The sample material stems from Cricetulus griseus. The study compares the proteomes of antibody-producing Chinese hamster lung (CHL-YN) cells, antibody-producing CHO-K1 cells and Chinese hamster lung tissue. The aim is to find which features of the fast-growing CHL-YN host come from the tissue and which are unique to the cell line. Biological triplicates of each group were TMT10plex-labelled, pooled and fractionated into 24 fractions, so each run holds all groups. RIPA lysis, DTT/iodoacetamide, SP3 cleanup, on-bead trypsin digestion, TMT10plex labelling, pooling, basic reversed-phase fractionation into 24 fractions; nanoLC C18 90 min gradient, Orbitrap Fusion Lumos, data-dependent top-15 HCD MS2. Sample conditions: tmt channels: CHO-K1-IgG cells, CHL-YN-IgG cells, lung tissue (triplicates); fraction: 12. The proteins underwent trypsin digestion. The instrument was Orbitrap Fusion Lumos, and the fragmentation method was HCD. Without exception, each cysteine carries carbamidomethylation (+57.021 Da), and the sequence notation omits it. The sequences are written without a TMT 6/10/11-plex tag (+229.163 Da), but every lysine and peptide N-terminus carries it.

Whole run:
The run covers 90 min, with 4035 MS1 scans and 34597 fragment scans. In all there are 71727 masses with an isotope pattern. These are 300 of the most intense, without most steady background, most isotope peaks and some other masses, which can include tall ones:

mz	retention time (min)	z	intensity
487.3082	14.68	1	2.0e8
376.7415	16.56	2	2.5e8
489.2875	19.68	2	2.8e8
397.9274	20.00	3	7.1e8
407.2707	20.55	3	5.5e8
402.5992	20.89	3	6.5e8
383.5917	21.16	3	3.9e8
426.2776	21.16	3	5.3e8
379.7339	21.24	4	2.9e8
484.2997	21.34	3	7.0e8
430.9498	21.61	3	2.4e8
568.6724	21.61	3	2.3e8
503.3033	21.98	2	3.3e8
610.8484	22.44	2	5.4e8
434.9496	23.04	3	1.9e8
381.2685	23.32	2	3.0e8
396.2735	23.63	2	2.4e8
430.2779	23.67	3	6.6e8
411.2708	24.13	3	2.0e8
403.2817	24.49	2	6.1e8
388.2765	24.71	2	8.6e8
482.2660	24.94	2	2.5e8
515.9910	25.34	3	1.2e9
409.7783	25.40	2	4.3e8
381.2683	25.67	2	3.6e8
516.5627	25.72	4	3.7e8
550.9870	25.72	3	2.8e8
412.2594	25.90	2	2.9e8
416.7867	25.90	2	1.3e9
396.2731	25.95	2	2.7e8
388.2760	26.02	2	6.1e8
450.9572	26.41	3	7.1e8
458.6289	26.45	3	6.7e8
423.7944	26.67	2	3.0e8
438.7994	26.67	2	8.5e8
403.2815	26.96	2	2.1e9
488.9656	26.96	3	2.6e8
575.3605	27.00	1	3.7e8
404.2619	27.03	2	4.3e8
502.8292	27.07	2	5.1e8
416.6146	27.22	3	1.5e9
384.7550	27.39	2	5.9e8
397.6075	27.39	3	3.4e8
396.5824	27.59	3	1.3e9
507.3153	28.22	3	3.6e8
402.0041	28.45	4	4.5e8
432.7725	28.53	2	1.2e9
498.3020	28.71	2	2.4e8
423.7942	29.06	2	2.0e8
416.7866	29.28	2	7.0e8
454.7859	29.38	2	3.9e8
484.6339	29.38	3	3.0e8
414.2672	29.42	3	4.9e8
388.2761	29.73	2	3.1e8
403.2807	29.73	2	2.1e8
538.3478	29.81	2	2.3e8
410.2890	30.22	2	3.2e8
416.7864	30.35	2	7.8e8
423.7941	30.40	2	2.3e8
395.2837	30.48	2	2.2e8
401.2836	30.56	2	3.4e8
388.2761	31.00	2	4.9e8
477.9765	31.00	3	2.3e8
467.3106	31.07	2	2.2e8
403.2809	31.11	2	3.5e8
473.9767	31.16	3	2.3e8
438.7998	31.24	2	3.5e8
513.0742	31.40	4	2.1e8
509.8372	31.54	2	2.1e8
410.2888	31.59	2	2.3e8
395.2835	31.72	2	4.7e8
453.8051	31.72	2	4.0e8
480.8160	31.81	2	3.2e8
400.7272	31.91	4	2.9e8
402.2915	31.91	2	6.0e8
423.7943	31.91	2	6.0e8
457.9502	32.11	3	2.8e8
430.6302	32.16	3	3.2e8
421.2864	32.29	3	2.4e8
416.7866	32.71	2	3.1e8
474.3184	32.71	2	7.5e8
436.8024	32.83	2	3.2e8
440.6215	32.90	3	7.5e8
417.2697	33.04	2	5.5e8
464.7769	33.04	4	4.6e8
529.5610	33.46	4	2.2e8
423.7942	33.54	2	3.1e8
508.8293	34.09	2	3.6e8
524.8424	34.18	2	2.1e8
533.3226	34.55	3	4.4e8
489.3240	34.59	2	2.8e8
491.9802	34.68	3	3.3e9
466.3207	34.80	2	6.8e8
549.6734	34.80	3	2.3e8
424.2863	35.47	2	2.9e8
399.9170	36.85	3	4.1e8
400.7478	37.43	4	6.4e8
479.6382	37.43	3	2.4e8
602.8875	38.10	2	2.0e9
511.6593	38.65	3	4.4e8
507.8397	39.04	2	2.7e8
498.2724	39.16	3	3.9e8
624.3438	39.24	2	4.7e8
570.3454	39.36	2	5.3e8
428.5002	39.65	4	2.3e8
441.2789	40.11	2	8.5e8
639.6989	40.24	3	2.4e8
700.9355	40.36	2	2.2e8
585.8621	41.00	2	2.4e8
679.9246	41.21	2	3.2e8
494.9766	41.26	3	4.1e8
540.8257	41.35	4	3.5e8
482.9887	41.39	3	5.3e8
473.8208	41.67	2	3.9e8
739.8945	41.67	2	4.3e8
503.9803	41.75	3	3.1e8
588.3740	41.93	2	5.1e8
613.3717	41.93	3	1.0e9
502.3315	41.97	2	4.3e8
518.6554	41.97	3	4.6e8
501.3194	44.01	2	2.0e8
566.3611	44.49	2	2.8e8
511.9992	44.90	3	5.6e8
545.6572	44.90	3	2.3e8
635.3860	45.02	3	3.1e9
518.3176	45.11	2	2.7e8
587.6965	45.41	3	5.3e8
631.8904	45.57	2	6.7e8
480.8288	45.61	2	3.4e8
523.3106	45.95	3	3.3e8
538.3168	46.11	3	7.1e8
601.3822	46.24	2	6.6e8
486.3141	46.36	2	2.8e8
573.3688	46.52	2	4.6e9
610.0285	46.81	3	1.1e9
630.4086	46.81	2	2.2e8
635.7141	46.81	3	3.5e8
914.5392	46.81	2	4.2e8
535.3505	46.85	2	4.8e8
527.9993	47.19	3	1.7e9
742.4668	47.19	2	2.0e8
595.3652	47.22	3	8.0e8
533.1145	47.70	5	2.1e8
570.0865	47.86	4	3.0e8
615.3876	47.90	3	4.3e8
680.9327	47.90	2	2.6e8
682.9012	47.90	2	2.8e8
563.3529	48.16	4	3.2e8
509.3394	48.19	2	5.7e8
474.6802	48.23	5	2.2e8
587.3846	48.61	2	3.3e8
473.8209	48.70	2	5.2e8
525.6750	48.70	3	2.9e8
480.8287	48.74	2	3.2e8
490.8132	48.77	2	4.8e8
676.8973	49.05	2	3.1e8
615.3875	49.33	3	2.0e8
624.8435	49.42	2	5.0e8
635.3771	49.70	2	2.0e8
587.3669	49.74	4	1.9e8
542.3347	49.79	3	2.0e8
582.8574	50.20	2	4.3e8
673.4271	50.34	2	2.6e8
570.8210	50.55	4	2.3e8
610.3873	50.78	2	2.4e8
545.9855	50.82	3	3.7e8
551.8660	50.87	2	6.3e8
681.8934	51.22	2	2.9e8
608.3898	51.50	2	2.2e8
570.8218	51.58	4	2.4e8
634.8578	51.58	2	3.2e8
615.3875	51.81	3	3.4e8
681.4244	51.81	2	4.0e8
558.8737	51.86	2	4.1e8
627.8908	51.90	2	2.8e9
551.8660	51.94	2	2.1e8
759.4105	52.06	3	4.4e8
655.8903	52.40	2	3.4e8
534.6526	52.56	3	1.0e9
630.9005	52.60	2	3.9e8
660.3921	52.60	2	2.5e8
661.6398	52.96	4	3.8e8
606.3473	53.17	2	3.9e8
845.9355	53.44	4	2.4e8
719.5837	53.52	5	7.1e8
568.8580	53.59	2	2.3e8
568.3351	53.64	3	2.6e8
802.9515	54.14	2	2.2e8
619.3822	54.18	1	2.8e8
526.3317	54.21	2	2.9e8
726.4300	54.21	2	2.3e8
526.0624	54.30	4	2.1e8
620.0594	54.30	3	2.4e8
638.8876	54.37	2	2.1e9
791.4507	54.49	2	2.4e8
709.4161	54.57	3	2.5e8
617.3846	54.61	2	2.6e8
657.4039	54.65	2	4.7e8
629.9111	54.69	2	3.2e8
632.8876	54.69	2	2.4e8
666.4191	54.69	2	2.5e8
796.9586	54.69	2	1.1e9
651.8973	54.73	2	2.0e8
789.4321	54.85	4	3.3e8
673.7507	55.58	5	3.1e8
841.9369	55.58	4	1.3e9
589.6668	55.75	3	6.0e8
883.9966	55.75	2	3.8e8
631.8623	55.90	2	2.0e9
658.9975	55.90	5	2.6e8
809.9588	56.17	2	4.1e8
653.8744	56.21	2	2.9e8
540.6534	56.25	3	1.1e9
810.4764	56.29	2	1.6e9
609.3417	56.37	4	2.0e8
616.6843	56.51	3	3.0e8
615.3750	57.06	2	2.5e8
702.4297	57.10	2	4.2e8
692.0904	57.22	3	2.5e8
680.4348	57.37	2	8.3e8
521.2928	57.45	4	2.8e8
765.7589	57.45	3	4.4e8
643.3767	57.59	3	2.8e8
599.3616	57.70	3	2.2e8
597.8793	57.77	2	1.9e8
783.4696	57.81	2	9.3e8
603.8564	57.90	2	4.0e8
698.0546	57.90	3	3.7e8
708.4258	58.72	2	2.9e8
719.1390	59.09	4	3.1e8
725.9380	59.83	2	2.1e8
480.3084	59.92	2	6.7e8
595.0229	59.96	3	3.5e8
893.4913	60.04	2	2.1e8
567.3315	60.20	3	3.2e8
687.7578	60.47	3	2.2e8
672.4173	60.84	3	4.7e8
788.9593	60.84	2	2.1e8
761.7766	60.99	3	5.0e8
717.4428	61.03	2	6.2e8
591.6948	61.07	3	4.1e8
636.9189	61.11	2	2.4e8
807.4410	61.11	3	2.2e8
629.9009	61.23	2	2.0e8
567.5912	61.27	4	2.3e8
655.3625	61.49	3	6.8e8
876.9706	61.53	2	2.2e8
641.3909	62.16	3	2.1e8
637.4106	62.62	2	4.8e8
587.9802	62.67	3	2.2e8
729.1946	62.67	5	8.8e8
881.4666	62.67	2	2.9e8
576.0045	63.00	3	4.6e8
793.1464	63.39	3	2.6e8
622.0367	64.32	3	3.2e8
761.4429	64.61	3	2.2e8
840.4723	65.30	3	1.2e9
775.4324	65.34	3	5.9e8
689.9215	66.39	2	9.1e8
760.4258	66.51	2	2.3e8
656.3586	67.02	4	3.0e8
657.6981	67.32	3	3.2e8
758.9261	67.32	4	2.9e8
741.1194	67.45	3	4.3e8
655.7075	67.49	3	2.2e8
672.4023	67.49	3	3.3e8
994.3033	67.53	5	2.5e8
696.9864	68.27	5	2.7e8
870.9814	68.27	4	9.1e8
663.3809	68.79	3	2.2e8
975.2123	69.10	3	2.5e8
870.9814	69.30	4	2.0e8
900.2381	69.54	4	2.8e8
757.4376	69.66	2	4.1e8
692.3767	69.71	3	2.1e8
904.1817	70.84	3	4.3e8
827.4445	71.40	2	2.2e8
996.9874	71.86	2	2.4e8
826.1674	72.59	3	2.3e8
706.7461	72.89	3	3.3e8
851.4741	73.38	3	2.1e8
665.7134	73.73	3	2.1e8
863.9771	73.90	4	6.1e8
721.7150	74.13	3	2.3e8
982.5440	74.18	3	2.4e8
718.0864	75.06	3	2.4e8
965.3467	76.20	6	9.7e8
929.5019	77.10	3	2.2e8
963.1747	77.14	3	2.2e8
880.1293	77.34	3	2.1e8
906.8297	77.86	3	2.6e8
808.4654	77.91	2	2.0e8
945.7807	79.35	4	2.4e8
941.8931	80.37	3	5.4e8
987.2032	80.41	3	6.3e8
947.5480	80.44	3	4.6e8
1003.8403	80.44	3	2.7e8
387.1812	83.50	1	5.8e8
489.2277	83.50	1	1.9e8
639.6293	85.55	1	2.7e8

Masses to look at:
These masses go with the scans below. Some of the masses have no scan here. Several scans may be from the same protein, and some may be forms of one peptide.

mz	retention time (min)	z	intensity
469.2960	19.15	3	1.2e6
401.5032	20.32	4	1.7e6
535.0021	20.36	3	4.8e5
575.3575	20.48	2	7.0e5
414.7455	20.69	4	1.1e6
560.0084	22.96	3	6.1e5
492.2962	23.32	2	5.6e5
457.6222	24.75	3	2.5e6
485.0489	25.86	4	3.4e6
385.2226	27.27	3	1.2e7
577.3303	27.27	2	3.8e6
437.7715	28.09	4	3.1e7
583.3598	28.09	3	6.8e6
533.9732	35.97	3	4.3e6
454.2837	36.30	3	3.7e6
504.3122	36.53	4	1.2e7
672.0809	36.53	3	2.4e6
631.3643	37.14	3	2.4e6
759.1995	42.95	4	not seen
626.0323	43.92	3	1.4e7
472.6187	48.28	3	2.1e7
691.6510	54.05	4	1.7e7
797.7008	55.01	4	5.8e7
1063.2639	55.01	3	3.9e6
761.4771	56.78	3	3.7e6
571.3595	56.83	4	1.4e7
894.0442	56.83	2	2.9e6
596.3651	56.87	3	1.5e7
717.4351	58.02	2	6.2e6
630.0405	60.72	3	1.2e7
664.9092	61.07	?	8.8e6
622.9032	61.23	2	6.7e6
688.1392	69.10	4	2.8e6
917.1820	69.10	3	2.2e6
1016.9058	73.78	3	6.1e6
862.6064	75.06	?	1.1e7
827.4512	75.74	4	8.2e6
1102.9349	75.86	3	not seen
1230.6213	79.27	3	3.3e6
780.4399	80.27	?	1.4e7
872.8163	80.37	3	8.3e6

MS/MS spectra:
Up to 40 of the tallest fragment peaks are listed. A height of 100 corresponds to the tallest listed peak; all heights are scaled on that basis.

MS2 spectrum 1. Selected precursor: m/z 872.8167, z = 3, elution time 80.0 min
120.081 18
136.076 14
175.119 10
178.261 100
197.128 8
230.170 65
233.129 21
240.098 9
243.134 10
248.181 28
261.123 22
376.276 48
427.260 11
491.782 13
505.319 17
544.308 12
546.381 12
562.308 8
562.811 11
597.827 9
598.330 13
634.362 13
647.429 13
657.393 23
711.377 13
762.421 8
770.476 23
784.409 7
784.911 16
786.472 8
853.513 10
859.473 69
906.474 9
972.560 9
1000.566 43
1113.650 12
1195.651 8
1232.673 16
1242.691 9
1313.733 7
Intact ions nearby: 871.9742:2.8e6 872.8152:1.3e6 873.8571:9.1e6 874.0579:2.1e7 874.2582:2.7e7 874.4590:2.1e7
Peptide call: WQLLTELEAAPYLPQEEK (high)
Fragment annotation: y1 +K = 376.276; y2 +E = 505.319; y3 +E = 634.362; y4 +Q = 762.421; y5 +P = 859.473; y6 +L = 972.560; y8 +PY = 1232.673; b2 +WQ = 544.308; b3 +L = 657.393; b4 +L = 770.476; b6 +TE = 1000.566; b7 +L = 1113.650; b8 +E = 1242.691; b9 +A = 1313.733; b5-H2O = 853.513; internal-PY-CO = 233.129; internal-EL = 243.134; internal-PY = 261.123; immonium Y = 136.076; cleaved tag = 230.170

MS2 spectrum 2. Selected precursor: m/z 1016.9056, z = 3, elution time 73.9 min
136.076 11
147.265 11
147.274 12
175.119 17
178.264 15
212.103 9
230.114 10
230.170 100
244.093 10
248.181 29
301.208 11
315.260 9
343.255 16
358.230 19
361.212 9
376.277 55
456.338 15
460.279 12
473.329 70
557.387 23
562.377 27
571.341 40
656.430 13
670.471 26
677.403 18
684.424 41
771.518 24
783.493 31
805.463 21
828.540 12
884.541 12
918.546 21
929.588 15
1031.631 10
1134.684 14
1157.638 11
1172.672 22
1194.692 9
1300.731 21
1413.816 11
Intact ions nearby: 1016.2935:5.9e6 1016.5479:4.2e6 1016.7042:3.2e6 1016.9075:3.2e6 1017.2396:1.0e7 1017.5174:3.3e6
Peptide call: IITITGTQDQIQNAQYLLQN(+0.98)SVK (high)
Fragment annotation: y1 +K = 376.277; y3 +SV = 562.377; y4 +N(+0.98) = 677.403; y5 +Q = 805.463; y6 +L = 918.546; y7 +L = 1031.631; y8 +Y = 1194.692; b1 +I = 343.255; b2 +I = 456.338; b3 +T = 557.387; b4 +I = 670.471; b5 +T = 771.518; b6 +G = 828.540; b7 +T = 929.588; b9 +QD = 1172.672; b10 +Q = 1300.731; b11 +I = 1413.816; a1 = 315.260; internal-TQ-H2O = 212.103; internal-TQ = 230.114; internal-QD = 244.093; immonium Y = 136.076; cleaved tag = 230.170

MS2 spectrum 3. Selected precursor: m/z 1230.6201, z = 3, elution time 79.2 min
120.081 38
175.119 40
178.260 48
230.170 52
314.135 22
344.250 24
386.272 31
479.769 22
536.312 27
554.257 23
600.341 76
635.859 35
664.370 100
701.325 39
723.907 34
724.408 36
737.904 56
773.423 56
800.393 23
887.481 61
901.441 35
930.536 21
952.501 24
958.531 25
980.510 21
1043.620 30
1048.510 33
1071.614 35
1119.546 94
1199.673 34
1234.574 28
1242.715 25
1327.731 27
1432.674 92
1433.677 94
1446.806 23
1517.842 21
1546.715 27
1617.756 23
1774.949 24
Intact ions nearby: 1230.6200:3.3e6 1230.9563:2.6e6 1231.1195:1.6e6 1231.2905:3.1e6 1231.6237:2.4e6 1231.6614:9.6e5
Peptide call: RPEFQALQAGFALDEGLANPTDAFTVFYSER (high)
Fragment annotation: y1 +R = 175.119; y4 +YSE = 554.257; y5 +F = 701.325; y6 +V = 800.393; y7 +T = 901.441; y8 +F = 1048.510; y9 +A = 1119.546; y10 +D = 1234.574; y12 +PT = 1432.674; y13 +N = 1546.715; y14 +A = 1617.756; b1 +R = 386.272; b6 = 958.531; b6++ = 479.769; b7 +L = 1071.614; b7++ = 536.312; b8 +Q = 1199.673; b8++ = 600.341; b9++ +A = 635.859; b10 +G = 1327.731; b10++ = 664.370; b11++ +F = 737.904; b12++ +A = 773.423; b16++ = 980.510; a6 = 930.536; a7 = 1043.620; internal-PTD = 314.135; immonium F = 120.081; cleaved tag = 230.170; y12 13C = 1433.677

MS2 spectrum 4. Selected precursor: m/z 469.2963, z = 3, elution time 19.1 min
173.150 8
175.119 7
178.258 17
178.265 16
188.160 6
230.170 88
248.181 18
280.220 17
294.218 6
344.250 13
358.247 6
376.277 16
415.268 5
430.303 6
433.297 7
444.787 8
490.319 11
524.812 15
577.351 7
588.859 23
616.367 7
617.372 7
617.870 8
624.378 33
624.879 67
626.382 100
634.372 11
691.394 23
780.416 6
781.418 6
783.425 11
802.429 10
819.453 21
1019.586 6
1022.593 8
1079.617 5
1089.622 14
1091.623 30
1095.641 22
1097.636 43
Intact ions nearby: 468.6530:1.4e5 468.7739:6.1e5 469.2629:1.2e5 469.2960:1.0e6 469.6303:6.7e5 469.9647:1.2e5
Peptide call: KQGGSGGK (high)
Fragment annotation: y1 +K = 376.277; y2 +G = 433.297; y3 +G = 490.319; y4 +S = 577.351; y5 +G = 634.372; y6 +G = 691.394; y7 +Q = 819.453; b1++ +K = 294.218; b2++ +Q = 358.247; b4++ +GG = 415.268; y5-H2O = 616.367; y7-NH3 = 802.429; cleaved tag = 230.170

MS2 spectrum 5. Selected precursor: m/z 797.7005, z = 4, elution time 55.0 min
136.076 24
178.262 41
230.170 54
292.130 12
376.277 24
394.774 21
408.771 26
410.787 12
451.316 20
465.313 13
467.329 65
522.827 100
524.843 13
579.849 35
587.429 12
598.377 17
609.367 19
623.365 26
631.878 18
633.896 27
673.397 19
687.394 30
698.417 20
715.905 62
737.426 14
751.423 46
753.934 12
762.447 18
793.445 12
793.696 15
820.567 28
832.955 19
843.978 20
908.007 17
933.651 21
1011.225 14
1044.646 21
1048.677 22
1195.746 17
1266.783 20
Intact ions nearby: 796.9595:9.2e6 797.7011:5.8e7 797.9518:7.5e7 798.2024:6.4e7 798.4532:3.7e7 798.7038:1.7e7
Peptide call: KQTIDNSQGAYQEAFDISKK (high)
Fragment annotation: y1 +K = 376.277; y3 +SK = 820.567; y3++ = 410.787; y4 +I = 933.651; y4++ = 467.329; y5 +D = 1048.677; y5++ = 524.843; y6 +F = 1195.746; y6++ = 598.377; y7 +A = 1266.783; y7++ = 633.896; y8++ +E = 698.417; y9++ +Q = 762.447; y10++ +Y = 843.978; y12++ +GA = 908.007; b1 +K = 587.429; b3++ +QT = 408.771; b4++ +I = 465.313; b5 +D = 1044.646; b5++ = 522.827; b6++ +N = 579.849; b7++ +S = 623.365; b8++ +Q = 687.394; b9++ +G = 715.905; b10++ +A = 751.423; b11++ +Y = 832.955; y9-NH3++ = 753.934; precursor-NH3++++ = 793.445; internal-YQ = 292.130; immonium Y = 136.076; cleaved tag = 230.170; precursor-NH3++++ 13C = 793.696

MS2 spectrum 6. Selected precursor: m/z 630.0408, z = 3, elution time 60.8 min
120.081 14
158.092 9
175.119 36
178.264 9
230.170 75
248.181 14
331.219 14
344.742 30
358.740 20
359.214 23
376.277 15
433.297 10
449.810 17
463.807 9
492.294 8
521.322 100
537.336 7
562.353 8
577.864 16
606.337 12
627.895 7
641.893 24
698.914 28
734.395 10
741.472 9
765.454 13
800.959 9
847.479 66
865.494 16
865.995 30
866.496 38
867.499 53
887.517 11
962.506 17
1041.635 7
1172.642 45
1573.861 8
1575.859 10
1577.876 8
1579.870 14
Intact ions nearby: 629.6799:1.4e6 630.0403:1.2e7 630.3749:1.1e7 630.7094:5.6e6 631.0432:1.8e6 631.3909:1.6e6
Peptide call: EKPIDLQNFGLR (high)
Fragment annotation: y1 +R = 175.119; y4 +FGL = 492.294; y5 +N = 606.337; y6 +Q = 734.395; y7 +L = 847.479; y8 +D = 962.506; y10 +PI = 1172.642; y11++ +K = 765.454; b1 +E = 359.214; b2++ +K = 358.740; b4++ +PI = 463.807; b5 +D = 1041.635; b5++ = 521.322; b6++ +L = 577.864; b7++ +Q = 641.893; b8++ +N = 698.914; b10++ +FG = 800.959; y1-NH3 = 158.092; a1 = 331.219; immonium F = 120.081; cleaved tag = 230.170

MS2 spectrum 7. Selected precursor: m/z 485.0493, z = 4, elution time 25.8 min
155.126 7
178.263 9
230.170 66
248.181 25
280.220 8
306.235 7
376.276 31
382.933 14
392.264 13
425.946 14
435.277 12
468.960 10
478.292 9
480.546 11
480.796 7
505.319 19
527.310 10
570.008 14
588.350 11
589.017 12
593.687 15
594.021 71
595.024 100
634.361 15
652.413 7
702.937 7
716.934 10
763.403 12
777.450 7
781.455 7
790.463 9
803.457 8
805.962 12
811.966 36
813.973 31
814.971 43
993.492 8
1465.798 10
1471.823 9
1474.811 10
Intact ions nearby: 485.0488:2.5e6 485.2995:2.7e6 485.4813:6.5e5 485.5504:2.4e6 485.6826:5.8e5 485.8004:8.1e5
Peptide call: KKTEEEEK (medium); else TEKKEEEK (very low)
More than one peptide fits the precursor and some of the fragments.
Fragment annotation for the first candidate: y1 +K = 376.276; y2 +E = 505.319; y3 +E = 634.361; y4 +E = 763.403; y6 +TE = 993.492; b4+++ = 392.264; b5++ +E = 652.413; b5+++ = 435.277; b6++ +E = 716.934; b6+++ = 478.292; b7++ +E = 781.455; precursor-H2O++++ = 480.546; precursor-NH3++++ = 480.796; cleaved tag = 230.170

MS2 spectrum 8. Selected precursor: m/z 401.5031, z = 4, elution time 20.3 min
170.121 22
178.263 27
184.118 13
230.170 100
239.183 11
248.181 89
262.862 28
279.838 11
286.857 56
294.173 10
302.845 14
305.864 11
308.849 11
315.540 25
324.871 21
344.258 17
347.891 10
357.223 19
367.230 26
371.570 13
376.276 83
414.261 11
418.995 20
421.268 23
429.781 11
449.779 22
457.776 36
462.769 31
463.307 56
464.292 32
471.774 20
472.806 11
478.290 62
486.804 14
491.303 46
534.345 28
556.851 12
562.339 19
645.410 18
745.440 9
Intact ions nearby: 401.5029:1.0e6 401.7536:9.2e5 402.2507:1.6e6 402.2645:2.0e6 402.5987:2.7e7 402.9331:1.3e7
Peptide call: RKDGGPASK (fairly high)
Fragment annotation: y1 +K = 376.276; y2 +S = 463.307; y3 +A = 534.345; y6 +GGP = 745.440; b3++ +RKD = 429.781; b3+++ = 286.857; b4+++ +G = 305.864; b5++ +G = 486.804; b5+++ = 324.871; b6+++ +P = 357.223; b3-NH3++ = 421.268; b4-NH3++ = 449.779; b5-NH3++ = 478.290; b7-NH3++ = 562.339; cleaved tag = 230.170

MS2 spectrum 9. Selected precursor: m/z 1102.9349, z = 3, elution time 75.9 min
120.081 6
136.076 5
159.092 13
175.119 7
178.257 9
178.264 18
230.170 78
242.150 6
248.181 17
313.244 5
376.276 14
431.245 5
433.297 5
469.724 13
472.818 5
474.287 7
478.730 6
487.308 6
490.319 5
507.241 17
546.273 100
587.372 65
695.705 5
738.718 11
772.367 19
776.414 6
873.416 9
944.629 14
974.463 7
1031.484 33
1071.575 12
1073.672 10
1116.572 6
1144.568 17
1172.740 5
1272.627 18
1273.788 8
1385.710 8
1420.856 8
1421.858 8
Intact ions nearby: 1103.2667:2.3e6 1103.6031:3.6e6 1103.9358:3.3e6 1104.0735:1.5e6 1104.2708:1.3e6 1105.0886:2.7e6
Peptide call: GGSDPETTGIQIWSEVFTVEKPGGK (high)
Fragment annotation: y1 +K = 376.276; y2 +G = 433.297; y3 +G = 490.319; y4 +P = 587.372; y5 +K = 944.629; y5++ = 472.818; y6 +E = 1073.672; y7 +V = 1172.740; y8 +T = 1273.788; y9 +F = 1420.856; b3 +GGS = 431.245; b4 +D = 546.273; b6 +PE = 772.367; b7 +T = 873.416; b8 +T = 974.463; b9 +G = 1031.484; b10 +I = 1144.568; b11 +Q = 1272.627; b12 +I = 1385.710; a10 = 1116.572; internal-IQ = 242.150; internal-EK = 487.308; immonium F = 120.081; immonium W = 159.092; cleaved tag = 230.170; y9 13C = 1421.858

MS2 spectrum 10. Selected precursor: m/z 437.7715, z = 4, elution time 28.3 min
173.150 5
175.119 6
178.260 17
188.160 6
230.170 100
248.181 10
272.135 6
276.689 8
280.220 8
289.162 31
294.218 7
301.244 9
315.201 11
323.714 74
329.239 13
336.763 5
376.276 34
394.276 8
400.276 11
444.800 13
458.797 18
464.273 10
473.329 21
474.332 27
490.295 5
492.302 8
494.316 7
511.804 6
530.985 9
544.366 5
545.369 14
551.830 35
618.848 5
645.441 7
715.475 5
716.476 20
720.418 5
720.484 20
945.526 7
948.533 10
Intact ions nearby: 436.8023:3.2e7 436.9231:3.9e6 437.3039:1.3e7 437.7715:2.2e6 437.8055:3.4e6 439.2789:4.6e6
Peptide call: KLSEADNRK (high)
Fragment annotation: y1 +K = 376.276; y3++ +NR = 323.714; b1++ +K = 294.218; b3++ +LS = 394.276; b4++ +E = 458.797; b5++ +A = 494.316; b6++ +D = 551.830; y3-NH3++ = 315.201; cleaved tag = 230.170

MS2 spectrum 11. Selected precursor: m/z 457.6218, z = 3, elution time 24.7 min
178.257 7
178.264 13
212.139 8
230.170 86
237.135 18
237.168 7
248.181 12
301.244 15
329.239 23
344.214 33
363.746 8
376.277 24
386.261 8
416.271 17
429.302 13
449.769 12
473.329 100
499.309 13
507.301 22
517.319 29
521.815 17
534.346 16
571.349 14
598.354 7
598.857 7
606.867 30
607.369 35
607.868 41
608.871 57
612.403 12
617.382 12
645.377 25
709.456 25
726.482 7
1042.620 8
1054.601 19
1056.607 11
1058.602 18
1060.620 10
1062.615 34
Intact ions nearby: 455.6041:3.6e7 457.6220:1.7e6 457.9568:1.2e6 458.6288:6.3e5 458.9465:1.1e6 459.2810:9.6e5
Peptide call: VSTQPRPK (high)
Fragment annotation: y1 +K = 376.277; y2 +P = 473.329; y2++ = 237.168; y4 +PR = 726.482; y4++ = 363.746; y7 +STQ = 1042.620; y7++ = 521.815; b1 +V = 329.239; b2 +S = 416.271; b3 +T = 517.319; b4 +Q = 645.377; b6++ +PR = 449.769; y3-NH3 = 612.403; y4-NH3 = 709.456; b3-H2O = 499.309; a1 = 301.244; a4 = 617.382; cleaved tag = 230.170

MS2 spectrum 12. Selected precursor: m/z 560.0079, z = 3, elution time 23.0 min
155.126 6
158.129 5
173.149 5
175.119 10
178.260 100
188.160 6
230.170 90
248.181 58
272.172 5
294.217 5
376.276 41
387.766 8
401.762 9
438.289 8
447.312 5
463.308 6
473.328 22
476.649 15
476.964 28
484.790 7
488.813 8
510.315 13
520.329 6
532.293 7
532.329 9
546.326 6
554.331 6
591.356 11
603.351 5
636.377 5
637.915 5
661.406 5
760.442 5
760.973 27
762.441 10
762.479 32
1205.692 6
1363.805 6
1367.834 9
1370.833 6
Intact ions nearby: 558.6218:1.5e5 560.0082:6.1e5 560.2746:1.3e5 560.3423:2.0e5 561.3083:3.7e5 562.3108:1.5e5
Peptide call: KSQTSTNPK (high)
Fragment annotation: y1 +K = 376.276; y2 +P = 473.328; b1++ +K = 294.217; b3++ +SQ = 401.762; b6++ +TST = 546.326; b7 +N = 1205.692; b7++ = 603.351; precursor-NH3+++ = 554.331; cleaved tag = 230.170

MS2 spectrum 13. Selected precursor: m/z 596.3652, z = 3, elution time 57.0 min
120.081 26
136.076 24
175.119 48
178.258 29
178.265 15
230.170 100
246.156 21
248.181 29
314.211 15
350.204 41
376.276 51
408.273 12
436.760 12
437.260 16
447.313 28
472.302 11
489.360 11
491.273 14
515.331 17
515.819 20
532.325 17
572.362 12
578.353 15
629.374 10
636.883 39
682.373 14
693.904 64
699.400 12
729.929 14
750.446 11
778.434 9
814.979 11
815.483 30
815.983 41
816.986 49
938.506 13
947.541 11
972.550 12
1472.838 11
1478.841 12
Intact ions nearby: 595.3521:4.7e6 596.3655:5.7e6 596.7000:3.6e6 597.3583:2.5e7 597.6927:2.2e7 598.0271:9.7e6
Peptide call: VKEQSLENLIR (high)
Fragment annotation: y1 +R = 175.119; y4 +NLI = 515.331; y8 = 972.550; y10++ +KE = 729.929; b3++ +VKE = 408.273; b4++ +Q = 472.302; b5++ +S = 515.819; b6++ +L = 572.362; b7++ +E = 636.883; b8++ +N = 693.904; b9++ +L = 750.446; cleaved tag = 230.170

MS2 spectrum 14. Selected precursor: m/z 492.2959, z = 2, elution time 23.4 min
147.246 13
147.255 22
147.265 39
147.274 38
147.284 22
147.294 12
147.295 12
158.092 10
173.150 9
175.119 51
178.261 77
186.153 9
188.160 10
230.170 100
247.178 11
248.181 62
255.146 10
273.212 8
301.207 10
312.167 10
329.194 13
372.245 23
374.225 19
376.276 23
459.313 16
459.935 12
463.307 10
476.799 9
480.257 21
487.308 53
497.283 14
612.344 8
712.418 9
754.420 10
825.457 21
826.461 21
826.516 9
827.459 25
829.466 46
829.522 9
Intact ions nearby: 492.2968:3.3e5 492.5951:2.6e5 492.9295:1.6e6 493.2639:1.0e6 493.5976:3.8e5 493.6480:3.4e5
Peptide call: AAPVSGPR (high)
Fragment annotation: y1 +R = 175.119; y3 +GP = 329.194; y6 +PVS = 612.344; b1 +A = 301.207; b2 +A = 372.245; b6 = 712.418; y1-NH3 = 158.092; y2-NH3 = 255.146; y3-NH3 = 312.167; y5-H2O = 497.283; a1 = 273.212; cleaved tag = 230.170

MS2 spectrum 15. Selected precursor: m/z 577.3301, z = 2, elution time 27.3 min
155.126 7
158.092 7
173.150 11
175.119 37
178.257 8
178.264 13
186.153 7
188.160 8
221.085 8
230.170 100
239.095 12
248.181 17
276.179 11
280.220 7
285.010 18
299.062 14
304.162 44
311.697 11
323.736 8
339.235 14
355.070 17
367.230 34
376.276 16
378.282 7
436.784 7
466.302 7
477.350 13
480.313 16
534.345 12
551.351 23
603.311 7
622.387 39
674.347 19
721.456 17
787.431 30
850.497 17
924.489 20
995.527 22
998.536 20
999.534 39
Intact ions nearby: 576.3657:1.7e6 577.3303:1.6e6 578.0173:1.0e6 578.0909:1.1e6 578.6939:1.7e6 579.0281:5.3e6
Peptide call: HLAAVEER (high)
Fragment annotation: y1 +R = 175.119; y2 +E = 304.162; y5 +AVE = 603.311; y6 +A = 674.347; y7 +L = 787.431; b1 +H = 367.230; b2 +L = 480.313; b3 +A = 551.351; b4 +A = 622.387; b4++ = 311.697; b5 +V = 721.456; b6 +E = 850.497; y1-NH3 = 158.092; a1 = 339.235; cleaved tag = 230.170

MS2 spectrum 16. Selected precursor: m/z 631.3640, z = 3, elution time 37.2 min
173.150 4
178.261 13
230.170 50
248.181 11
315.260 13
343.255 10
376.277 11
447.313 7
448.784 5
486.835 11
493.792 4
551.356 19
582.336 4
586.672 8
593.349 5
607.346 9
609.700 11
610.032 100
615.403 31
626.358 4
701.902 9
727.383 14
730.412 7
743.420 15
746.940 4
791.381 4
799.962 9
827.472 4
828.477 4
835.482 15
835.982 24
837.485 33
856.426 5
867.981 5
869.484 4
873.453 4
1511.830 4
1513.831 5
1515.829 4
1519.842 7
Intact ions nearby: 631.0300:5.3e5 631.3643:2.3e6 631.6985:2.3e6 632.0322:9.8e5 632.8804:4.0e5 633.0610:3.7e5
Peptide call: LM(+15.99)GEDEKPAAK (high)
Fragment annotation: y1 +K = 376.277; y2 +A = 447.313; y4 +PA = 615.403; y5++ +K = 486.835; y6++ +E = 551.356; y9++ +GED = 701.902; b1 +L = 343.255; b5 = 791.381; b5-CH4SO = 727.383; b6-CH4SO = 856.426; a1 = 315.260; precursor-CH4SO+++ = 610.032; cleaved tag = 230.170

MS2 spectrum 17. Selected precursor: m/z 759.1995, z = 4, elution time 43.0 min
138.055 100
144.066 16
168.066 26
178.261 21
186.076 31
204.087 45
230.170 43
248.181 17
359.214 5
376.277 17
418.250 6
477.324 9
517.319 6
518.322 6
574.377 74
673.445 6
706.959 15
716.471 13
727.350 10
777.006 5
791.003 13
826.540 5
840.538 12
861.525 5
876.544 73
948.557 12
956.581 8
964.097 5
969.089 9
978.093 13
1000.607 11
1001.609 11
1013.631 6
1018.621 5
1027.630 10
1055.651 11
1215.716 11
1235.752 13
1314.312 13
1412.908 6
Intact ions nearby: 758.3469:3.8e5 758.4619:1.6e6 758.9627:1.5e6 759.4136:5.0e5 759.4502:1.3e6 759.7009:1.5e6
Peptide call: EKPLEKPAVSTSVPTK and O-linked sugar of composition HexNAc2 (+406.159 Da), position not fixed by the fragments (fairly high)
Fragment annotation: y1 +K = 376.277; y2 +T = 477.324; y3 +P = 574.377; y4 +V = 673.445; y6 +TS = 861.525; y7 +S = 948.557; y10 +PAV = 1215.716; y14++ = 956.581; b1 +E = 359.214; b2 +K = 716.471; b5 +PLE = 1055.651; b6 +K = 1412.908; b6++ = 706.959; b8++ +PA = 791.003; b9++ +V = 840.538; b12++ +STS = 978.093; b13++ +V = 1027.630; b12-H2O++ = 969.089; b13-H2O++ = 1018.621; oxonium HexNAc fragment = 138.055; oxonium HexNAc fragment = 144.066; oxonium HexNAc-2H2O = 168.066; oxonium HexNAc-H2O = 186.076; oxonium HexNAc = 204.087; Y0+++ = 876.544; Y0++ = 1314.312; cleaved tag = 230.170

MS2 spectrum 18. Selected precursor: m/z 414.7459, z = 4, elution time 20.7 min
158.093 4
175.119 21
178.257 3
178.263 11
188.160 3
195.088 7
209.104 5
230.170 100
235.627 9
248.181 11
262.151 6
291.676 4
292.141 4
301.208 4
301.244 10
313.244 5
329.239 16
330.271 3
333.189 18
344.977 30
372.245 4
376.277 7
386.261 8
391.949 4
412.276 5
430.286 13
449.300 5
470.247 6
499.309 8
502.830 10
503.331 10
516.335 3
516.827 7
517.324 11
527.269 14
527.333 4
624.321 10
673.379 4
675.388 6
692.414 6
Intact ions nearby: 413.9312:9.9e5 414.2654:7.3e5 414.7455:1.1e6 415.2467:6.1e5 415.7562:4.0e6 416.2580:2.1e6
Peptide call: VTSTGKPGHASR (high)
Fragment annotation: y1 +R = 175.119; y2 +S = 262.151; y3 +A = 333.189; y4 +H = 470.247; y4++ = 235.627; y5 +G = 527.269; y6 +P = 624.321; b1 +V = 329.239; b2 +T = 430.286; b3 +S = 517.324; b5 +TG = 675.388; b6++ +K = 516.827; y1-NH3 = 158.093; b2-H2O = 412.276; b3-H2O = 499.309; a1 = 301.244; internal-PGH = 292.141; internal-TGK = 516.335; cleaved tag = 230.170

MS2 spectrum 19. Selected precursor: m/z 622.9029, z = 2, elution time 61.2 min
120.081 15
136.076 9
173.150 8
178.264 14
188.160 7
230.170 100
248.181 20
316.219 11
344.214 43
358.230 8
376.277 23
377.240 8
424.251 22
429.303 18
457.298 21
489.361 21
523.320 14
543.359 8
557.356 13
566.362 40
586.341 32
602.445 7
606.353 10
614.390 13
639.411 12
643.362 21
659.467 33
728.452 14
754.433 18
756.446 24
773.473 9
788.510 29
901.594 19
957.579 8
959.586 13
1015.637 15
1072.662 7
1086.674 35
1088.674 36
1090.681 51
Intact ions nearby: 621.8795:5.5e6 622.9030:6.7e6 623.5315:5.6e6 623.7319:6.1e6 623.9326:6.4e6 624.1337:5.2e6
Peptide call: NIEGLKL (high)
Fragment annotation: y2 +KL = 489.361; y3 +L = 602.445; y4 +G = 659.467; y5 +E = 788.510; y6 +I = 901.594; b1 +N = 344.214; b2 +I = 457.298; b3 +E = 586.341; b4 +G = 643.362; b5 +L = 756.446; b6++ +K = 557.356; a1 = 316.219; a2 = 429.303; a5 = 728.452; precursor-NH3++ = 614.390; cleaved tag = 230.170

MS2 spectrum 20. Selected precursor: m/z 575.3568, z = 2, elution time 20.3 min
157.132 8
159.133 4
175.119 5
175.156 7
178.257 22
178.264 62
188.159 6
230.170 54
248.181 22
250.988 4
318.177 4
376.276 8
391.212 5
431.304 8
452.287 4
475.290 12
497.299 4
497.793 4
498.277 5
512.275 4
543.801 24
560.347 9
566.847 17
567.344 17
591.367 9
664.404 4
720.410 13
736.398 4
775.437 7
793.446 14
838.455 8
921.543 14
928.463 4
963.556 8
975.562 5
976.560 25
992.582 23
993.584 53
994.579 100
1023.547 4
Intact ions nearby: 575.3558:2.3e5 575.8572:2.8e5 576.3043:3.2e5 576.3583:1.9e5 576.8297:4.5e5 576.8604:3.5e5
Peptide call: unknown

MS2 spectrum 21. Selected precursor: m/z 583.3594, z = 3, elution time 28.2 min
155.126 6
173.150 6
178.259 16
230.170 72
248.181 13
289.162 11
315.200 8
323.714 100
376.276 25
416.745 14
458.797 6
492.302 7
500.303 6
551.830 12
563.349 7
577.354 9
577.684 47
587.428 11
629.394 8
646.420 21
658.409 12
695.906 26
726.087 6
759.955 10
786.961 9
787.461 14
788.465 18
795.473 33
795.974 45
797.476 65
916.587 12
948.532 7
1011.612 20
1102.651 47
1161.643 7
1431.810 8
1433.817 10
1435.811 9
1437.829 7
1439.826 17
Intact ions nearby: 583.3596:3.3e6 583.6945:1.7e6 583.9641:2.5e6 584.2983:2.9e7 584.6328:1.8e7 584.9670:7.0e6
The same neutral mass as scan 10, in a different charge state and at about the same time. Shared peaks include scan 10's b4++, b6++, y1 and y3++.
Peptide call: KLSEADNRK (high)
Fragment annotation: y1 +K = 376.276; y3 +NR = 646.420; y3++ = 323.714; y5++ +AD = 416.745; y8 +LSE = 1161.643; b1 +K = 587.428; b4 +LSE = 916.587; b4++ = 458.797; b6 +AD = 1102.651; b6++ = 551.830; y3-NH3 = 629.394; y3-NH3++ = 315.200; precursor-H2O+++ = 577.354; precursor-NH3+++ = 577.684; cleaved tag = 230.170

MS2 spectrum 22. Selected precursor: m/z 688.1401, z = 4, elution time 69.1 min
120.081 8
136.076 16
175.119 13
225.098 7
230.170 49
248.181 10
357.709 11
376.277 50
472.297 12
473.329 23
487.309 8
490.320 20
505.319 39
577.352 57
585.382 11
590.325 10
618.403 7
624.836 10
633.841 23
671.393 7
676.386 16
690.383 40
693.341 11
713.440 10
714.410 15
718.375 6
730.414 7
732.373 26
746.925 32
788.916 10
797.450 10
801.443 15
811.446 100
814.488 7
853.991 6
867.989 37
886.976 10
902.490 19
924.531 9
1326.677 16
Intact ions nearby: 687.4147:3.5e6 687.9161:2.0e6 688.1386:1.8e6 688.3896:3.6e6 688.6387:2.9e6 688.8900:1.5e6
Peptide call: EILQTYGYEHILTLNNLEK (fairly high)
Fragment annotation: y1 +K = 376.277; y2 +E = 505.319; y3 +L = 618.403; b2 +EI = 472.297; b3 +L = 585.382; b4 +Q = 713.440; b5 +T = 814.488; b9 = 1326.677; b10++ +H = 732.373; b11++ +I = 788.916; y2-H2O = 487.309; immonium Y = 136.076; cleaved tag = 230.170

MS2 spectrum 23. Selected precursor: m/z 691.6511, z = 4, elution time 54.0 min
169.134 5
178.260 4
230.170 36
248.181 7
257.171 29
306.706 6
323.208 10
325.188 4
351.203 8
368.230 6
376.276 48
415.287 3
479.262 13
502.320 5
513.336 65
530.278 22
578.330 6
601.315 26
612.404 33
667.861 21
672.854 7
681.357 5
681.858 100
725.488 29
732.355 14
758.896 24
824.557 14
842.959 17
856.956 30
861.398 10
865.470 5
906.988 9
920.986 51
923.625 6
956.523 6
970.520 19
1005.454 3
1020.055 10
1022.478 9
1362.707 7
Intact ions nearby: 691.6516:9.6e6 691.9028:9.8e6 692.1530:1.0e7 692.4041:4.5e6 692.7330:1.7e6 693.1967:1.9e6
Peptide call: GAGDAMESGKPGPVQVVLVHK (high)
Fragment annotation: y1 +K = 376.276; y2 +H = 513.336; y2++ = 257.171; y3 +V = 612.404; y3++ = 306.706; y4 +L = 725.488; y5 +V = 824.557; y6 +V = 923.625; b4 = 530.278; b5 +A = 601.315; b6 +M = 732.355; b7 +E = 861.398; b9 +SG = 1005.454; b10 +K = 1362.707; b10++ = 681.858; b12++ +PG = 758.896; b14++ +PV = 856.956; b15++ +Q = 920.986; b16++ +V = 970.520; b17++ +V = 1020.055; b10-H2O++ = 672.854; internal-PVQ = 325.188; internal-PGPV = 351.203; internal-GK = 415.287; internal-PGPVQ = 479.262; internal-SGK = 502.320; internal-PGPVQV = 578.330; cleaved tag = 230.170

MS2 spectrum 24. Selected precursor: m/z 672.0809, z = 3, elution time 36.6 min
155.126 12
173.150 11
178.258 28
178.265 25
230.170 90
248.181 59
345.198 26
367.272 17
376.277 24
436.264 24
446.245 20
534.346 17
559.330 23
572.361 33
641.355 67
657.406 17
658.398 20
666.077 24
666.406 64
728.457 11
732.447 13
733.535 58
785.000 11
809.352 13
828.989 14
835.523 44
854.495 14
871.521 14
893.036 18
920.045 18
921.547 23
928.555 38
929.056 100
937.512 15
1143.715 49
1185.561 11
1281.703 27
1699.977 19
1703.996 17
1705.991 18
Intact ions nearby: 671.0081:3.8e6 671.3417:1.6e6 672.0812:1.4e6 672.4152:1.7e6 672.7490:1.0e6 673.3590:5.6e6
Peptide call: DTIVGRPPTDKK (high)
Fragment annotation: y1 +K = 376.277; y2 +K = 733.535; y2++ = 367.272; y6 = 1143.715; y6++ = 572.361; y9++ +VGR = 728.457; y10++ +I = 785.000; y11++ +T = 835.523; b1 +D = 345.198; b2 +T = 446.245; b3 +I = 559.330; b4 +V = 658.398; b6 +GR = 871.521; b6++ = 436.264; b10 = 1281.703; b10++ = 641.355; b6-NH3 = 854.495; precursor-H2O+++ = 666.077; precursor-NH3+++ = 666.406; cleaved tag = 230.170

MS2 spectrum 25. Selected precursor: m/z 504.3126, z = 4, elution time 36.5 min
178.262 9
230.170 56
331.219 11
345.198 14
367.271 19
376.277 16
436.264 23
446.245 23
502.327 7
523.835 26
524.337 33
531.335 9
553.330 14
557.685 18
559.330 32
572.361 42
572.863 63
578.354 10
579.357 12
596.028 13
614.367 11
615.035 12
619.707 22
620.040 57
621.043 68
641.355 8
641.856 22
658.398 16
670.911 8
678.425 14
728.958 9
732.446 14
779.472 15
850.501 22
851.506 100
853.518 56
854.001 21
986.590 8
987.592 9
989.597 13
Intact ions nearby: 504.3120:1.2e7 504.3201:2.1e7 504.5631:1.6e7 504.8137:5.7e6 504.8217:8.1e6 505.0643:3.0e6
Same neutral mass as scan 24, in a different charge state and at about the same time. The peaks in common include scan 24's b2, b3, b4, b6++, b10++, y1, y2++ and y6++.
Peptide call: DTIVGRPPTDKK (high)
Fragment annotation: y1 +K = 376.277; y2++ +K = 367.271; y5++ +PTD = 523.835; y6++ +P = 572.361; b1 +D = 345.198; b2 +T = 446.245; b3 +I = 559.330; b4 +V = 658.398; b6++ +GR = 436.264; b10++ = 641.355; b6-H2O = 853.518; a3 = 531.335; cleaved tag = 230.170; y5++ 13C = 524.337

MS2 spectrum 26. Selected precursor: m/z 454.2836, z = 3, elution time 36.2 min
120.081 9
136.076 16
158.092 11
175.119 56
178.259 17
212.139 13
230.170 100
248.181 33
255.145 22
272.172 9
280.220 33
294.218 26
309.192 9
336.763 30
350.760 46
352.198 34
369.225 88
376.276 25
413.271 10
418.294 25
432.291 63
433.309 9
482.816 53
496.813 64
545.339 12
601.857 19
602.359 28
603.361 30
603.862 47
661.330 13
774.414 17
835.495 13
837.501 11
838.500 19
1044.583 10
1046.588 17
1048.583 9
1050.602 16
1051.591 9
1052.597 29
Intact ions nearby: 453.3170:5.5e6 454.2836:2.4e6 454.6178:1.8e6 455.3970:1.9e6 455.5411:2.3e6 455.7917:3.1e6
Peptide call: KIYEPPR (high)
Fragment annotation: y1 +R = 175.119; y2 +P = 272.172; y3 +P = 369.225; y5 +YE = 661.330; y6 +I = 774.414; b1++ +K = 294.218; b2++ +I = 350.760; b3++ +Y = 432.291; b4++ +E = 496.813; b5++ +P = 545.339; y1-NH3 = 158.092; y2-NH3 = 255.145; y3-NH3 = 352.198; immonium Y = 136.076; cleaved tag = 230.170

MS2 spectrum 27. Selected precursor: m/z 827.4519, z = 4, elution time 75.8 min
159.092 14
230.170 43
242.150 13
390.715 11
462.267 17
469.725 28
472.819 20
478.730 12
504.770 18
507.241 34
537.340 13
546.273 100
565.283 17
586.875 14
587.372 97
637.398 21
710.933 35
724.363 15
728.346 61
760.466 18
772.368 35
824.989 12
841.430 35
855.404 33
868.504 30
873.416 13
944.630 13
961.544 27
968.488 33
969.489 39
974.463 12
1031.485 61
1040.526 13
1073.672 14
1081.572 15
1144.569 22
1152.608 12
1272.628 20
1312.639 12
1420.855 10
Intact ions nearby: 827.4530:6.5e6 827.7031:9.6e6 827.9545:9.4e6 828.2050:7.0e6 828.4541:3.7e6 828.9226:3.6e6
Same neutral mass as scan 9, at another charge and at about the same time. Recurring here: scan 9's b9, b10, b11, y4, y5, y5++, y6 and y9.
Peptide call: GGSDPETTGIQIWSEVFTVEKPGGK (high)
Fragment annotation: y4 = 587.372; y5 +K = 944.630; y5++ = 472.819; y6 +E = 1073.672; y6++ = 537.340; y7++ +V = 586.875; y8++ +T = 637.398; y9 +F = 1420.855; y9++ = 710.933; y10++ +V = 760.466; y11++ +E = 824.989; y12++ +S = 868.504; y13++ +W = 961.544; b4 = 546.273; b6 +PE = 772.368; b7 +T = 873.416; b8 +T = 974.463; b9 +G = 1031.485; b10 +I = 1144.569; b11 +Q = 1272.628; b7-H2O = 855.404; internal-IQ = 242.150; immonium W = 159.092; cleaved tag = 230.170

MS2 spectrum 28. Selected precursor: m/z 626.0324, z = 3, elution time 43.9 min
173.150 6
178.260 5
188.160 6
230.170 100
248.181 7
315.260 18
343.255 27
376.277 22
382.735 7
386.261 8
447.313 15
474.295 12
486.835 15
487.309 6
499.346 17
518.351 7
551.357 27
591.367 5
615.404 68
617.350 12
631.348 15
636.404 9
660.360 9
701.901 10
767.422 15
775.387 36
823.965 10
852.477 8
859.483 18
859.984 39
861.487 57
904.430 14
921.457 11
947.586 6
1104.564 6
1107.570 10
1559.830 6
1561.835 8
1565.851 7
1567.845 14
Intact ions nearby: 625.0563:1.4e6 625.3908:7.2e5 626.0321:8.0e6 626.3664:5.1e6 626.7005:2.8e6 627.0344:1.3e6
Compared with scan 16, this peptide measures about 15.99 Da lighter. Shared peaks include scan 16's b1, y1, y2, y4, y5++, y6++ and y9++. Shifted by that mass: scan 16's b5 to 775.387.
Peptide call: LMGEDEKPAAK (high)
Fragment annotation: y1 +K = 376.277; y2 +A = 447.313; y3 +A = 518.351; y4 +P = 615.404; y5++ +K = 486.835; y6++ +E = 551.357; y9++ +GED = 701.901; y10++ +M = 767.422; b1 +L = 343.255; b2 +M = 474.295; b4 +GE = 660.360; b5 +D = 775.387; b6 +E = 904.430; b7++ +K = 631.348; a1 = 315.260; internal-EK = 487.309; cleaved tag = 230.170

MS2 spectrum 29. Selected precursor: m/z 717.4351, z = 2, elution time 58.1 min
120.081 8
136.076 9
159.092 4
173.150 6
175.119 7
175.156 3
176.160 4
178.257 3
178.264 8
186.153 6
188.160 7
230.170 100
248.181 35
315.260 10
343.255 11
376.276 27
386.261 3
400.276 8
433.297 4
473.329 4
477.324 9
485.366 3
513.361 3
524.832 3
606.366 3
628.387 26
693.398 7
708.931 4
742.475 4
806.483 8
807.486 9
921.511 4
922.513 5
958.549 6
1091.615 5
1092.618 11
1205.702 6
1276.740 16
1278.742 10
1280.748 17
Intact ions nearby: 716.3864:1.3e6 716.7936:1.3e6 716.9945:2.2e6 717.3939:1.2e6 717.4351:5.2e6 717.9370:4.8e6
Peptide call: LGLDISETK (high)
Fragment annotation: y1 +K = 376.276; y2 +T = 477.324; y3 +E = 606.366; y4 +S = 693.398; y5 +I = 806.483; y6 +D = 921.511; y8 +GL = 1091.615; b1 +L = 343.255; b2 +G = 400.276; b3 +L = 513.361; b4 +D = 628.387; a1 = 315.260; a3 = 485.366; cleaved tag = 230.170

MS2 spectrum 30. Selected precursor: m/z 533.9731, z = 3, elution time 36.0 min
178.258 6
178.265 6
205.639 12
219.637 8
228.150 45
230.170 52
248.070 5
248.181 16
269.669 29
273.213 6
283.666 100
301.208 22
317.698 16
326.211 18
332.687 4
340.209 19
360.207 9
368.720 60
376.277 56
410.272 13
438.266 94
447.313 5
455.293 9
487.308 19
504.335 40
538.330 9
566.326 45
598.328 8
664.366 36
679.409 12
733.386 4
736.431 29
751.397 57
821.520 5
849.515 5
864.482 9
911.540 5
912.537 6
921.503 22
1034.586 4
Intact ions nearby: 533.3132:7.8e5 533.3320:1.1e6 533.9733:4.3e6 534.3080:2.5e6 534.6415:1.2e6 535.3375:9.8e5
Peptide call: AHQLGLSCQK (high)
Fragment annotation: y1 +K = 376.277; y2 +Q = 504.335; y3 +C = 664.366; y3++ = 332.687; y4 +S = 751.397; y5 +L = 864.482; y6 +G = 921.503; y7 +L = 1034.586; b1 +A = 301.208; b2 +H = 438.266; b2++ = 219.637; b3 +Q = 566.326; b3++ = 283.666; b4 +L = 679.409; b4++ = 340.209; b5 +G = 736.431; b5++ = 368.720; b6 +L = 849.515; y2-NH3 = 487.308; y4-H2O = 733.386; b5-NH3++ = 360.207; a1 = 273.213; a2 = 410.272; a3 = 538.330; a6 = 821.520; internal-SC = 248.070; cleaved tag = 230.170

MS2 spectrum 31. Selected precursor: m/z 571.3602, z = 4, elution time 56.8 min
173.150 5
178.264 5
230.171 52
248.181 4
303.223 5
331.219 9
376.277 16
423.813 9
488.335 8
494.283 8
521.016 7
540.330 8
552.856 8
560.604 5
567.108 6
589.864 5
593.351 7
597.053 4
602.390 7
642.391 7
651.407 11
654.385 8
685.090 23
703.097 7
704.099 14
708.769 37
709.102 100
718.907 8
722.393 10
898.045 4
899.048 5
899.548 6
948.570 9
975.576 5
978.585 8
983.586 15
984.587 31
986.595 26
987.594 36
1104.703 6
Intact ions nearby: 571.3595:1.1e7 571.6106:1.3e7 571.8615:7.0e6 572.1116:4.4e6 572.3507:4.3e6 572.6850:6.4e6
Peptide call: TYVEKVEELKK (high)
Fragment annotation: y1 +K = 376.277; y3++ +LK = 423.813; y4++ +E = 488.335; y5 +E = 1104.703; y5++ = 552.856; y6++ +V = 602.390; y7+++ +K = 521.016; y9+++ +VE = 597.053; y10+++ +Y = 651.407; b1 +T = 331.219; b2 +Y = 494.283; b3 +V = 593.351; b4 +E = 722.393; b5++ +K = 540.330; b6++ +V = 589.864; b7++ +E = 654.385; b8++ +E = 718.907; a1 = 303.223; precursor-NH3++++ = 567.108; cleaved tag = 230.171

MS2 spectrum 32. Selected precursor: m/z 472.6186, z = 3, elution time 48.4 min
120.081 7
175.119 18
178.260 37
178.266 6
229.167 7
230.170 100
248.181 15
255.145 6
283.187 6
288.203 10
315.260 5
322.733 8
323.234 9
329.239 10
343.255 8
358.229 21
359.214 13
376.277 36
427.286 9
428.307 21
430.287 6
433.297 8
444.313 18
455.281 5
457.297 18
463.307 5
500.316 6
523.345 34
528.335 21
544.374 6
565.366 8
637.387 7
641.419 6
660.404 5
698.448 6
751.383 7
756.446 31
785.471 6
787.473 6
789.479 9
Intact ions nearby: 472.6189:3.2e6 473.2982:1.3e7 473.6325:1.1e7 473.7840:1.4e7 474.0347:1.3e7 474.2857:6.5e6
Peptide call: QVALDHFK (high)
Fragment annotation: y1 +K = 376.277; y2 +F = 523.345; y3 +H = 660.404; b1 +Q = 358.229; b2 +V = 457.297; b3 +A = 528.335; b4 +L = 641.419; b5 +D = 756.446; immonium F = 120.081; cleaved tag = 230.170

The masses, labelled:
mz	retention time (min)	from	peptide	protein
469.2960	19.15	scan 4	KQGGSGGK	Vps33a
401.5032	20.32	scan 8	RKDGGPASK	Smarcc1
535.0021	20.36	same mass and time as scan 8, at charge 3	RKDGGPASK	Smarcc1
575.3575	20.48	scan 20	unknown	-
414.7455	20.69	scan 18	VTSTGKPGHASR	N-acyl-aliphatic-L-amino acid amidohydrolase (A0A9J7FXR7)
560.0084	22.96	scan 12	KSQTSTNPK	Regulation of nuclear pre-mRNA domain-containing protein 2 (A0A8C2MSB4)
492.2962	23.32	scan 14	AAPVSGPR	Protein LTV1 homolog (G3H6X3)
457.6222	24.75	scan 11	VSTQPRPK	Protein LTV1 homolog (G3H6X3)
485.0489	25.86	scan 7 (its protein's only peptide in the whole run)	KKTEEEEK (uncertain)	Gigyf1, if the peptide is right (rests on one peptide)
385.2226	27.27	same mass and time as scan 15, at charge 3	HLAAVEER	Smarcc1
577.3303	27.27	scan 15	HLAAVEER	Smarcc1
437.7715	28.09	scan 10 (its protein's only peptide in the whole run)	KLSEADNRK	Ssr3 (rests on one peptide)
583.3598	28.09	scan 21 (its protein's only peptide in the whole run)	KLSEADNRK	Ssr3 (rests on one peptide)
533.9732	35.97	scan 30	AHQLGLSCQK	N-acyl-aliphatic-L-amino acid amidohydrolase (A0A9J7FXR7)
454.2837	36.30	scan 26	KIYEPPR	diphthine methyl ester synthase (A0A9J7J6E4)
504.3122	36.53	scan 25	DTIVGRPPTDKK	Atl3
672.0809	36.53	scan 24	DTIVGRPPTDKK	Atl3
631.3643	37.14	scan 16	LM(+15.99)GEDEKPAAK	Prefoldin subunit 2 (A0A061I4J0)
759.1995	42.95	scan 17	EKPLEKPAVSTSVPTK with O-linked sugar of composition HexNAc2 (+406.159 Da); the site is not settled	Regulation of nuclear pre-mRNA domain-containing protein 2 (A0A8C2MSB4)
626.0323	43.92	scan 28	LMGEDEKPAAK	Prefoldin subunit 2 (A0A061I4J0)
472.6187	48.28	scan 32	QVALDHFK	Atl3
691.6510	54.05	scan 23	GAGDAMESGKPGPVQVVLVHK	Atl3
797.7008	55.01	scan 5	KQTIDNSQGAYQEAFDISKK	Ywhaq
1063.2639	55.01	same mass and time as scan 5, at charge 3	KQTIDNSQGAYQEAFDISKK	Ywhaq
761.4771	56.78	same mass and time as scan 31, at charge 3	TYVEKVEELKK	Acyl-CoA-binding protein (A0A8C2QEH0)
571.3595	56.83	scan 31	TYVEKVEELKK	Acyl-CoA-binding protein (A0A8C2QEH0)
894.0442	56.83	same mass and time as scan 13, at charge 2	VKEQSLENLIR	diphthine methyl ester synthase (A0A9J7J6E4)
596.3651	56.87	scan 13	VKEQSLENLIR	diphthine methyl ester synthase (A0A9J7J6E4)
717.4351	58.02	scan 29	LGLDISETK	Farsb
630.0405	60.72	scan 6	EKPIDLQNFGLR	Smarcc1
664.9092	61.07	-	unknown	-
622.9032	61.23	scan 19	NIEGLKL	Protein LTV1 homolog (G3H6X3)
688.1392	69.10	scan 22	EILQTYGYEHILTLNNLEK	Vps33a
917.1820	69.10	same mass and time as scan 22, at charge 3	EILQTYGYEHILTLNNLEK	Vps33a
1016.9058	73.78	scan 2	IITITGTQDQIQNAQYLLQN(+0.98)SVK	Hnrnpk
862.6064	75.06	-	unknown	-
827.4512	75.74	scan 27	GGSDPETTGIQIWSEVFTVEKPGGK	Atl3
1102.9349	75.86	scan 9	GGSDPETTGIQIWSEVFTVEKPGGK	Atl3
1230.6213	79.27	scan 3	RPEFQALQAGFALDEGLANPTDAFTVFYSER	N-acyl-aliphatic-L-amino acid amidohydrolase (A0A9J7FXR7)
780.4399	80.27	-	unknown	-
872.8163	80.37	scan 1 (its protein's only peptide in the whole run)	WQLLTELEAAPYLPQEEK	General transcription factor 3C polypeptide 2 (G3GXT7) (rests on one peptide)

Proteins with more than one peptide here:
- Scans 3, 18 and 30: 3 peptides of N-acyl-aliphatic-L-amino acid amidohydrolase (LOC100765707, A0A9J7FXR7). These scans cover residues 42-51, 166-196 and 203-214 of its 413 residues.
- Scans 4 and 22: 2 peptides of Vacuolar protein sorting-associated protein 33A (Vps33a, A0A8C2MQU4). These scans cover residues 272-279 and 432-450 of its 597 residues.
- Scans 6, 8 and 15: 3 peptides of SWI/SNF complex subunit SMARCC1 isoform X2 (Smarcc1, A0A8C2LFA2). These scans cover residues 32-40, 590-601 and 882-889 of its 1109 residues.
- Scans 9, 23, 24, 25, 27 and 32: 4 peptides of Atlastin GTPase 3 (Atl3, A0A8C2QK54). These scans cover residues 14-34, 109-133, 391-398 and 527-538 of its 540 residues.
- Scans 11, 14 and 19: 3 peptides of Protein LTV1 homolog (I79_006093, G3H6X3). These scans cover residues 126-133, 419-426 and 474-480 of its 480 residues.
- Scans 12 and 17: 2 peptides of Regulation of nuclear pre-mRNA domain-containing protein 2 (A0A8C2MSB4). These scans cover residues 186-194 and 407-422 of its 1469 residues.
- Scans 13 and 26: 2 peptides of diphthine methyl ester synthase (LOC100755934, A0A9J7J6E4). These scans cover residues 202-212 and 215-221 of its 316 residues.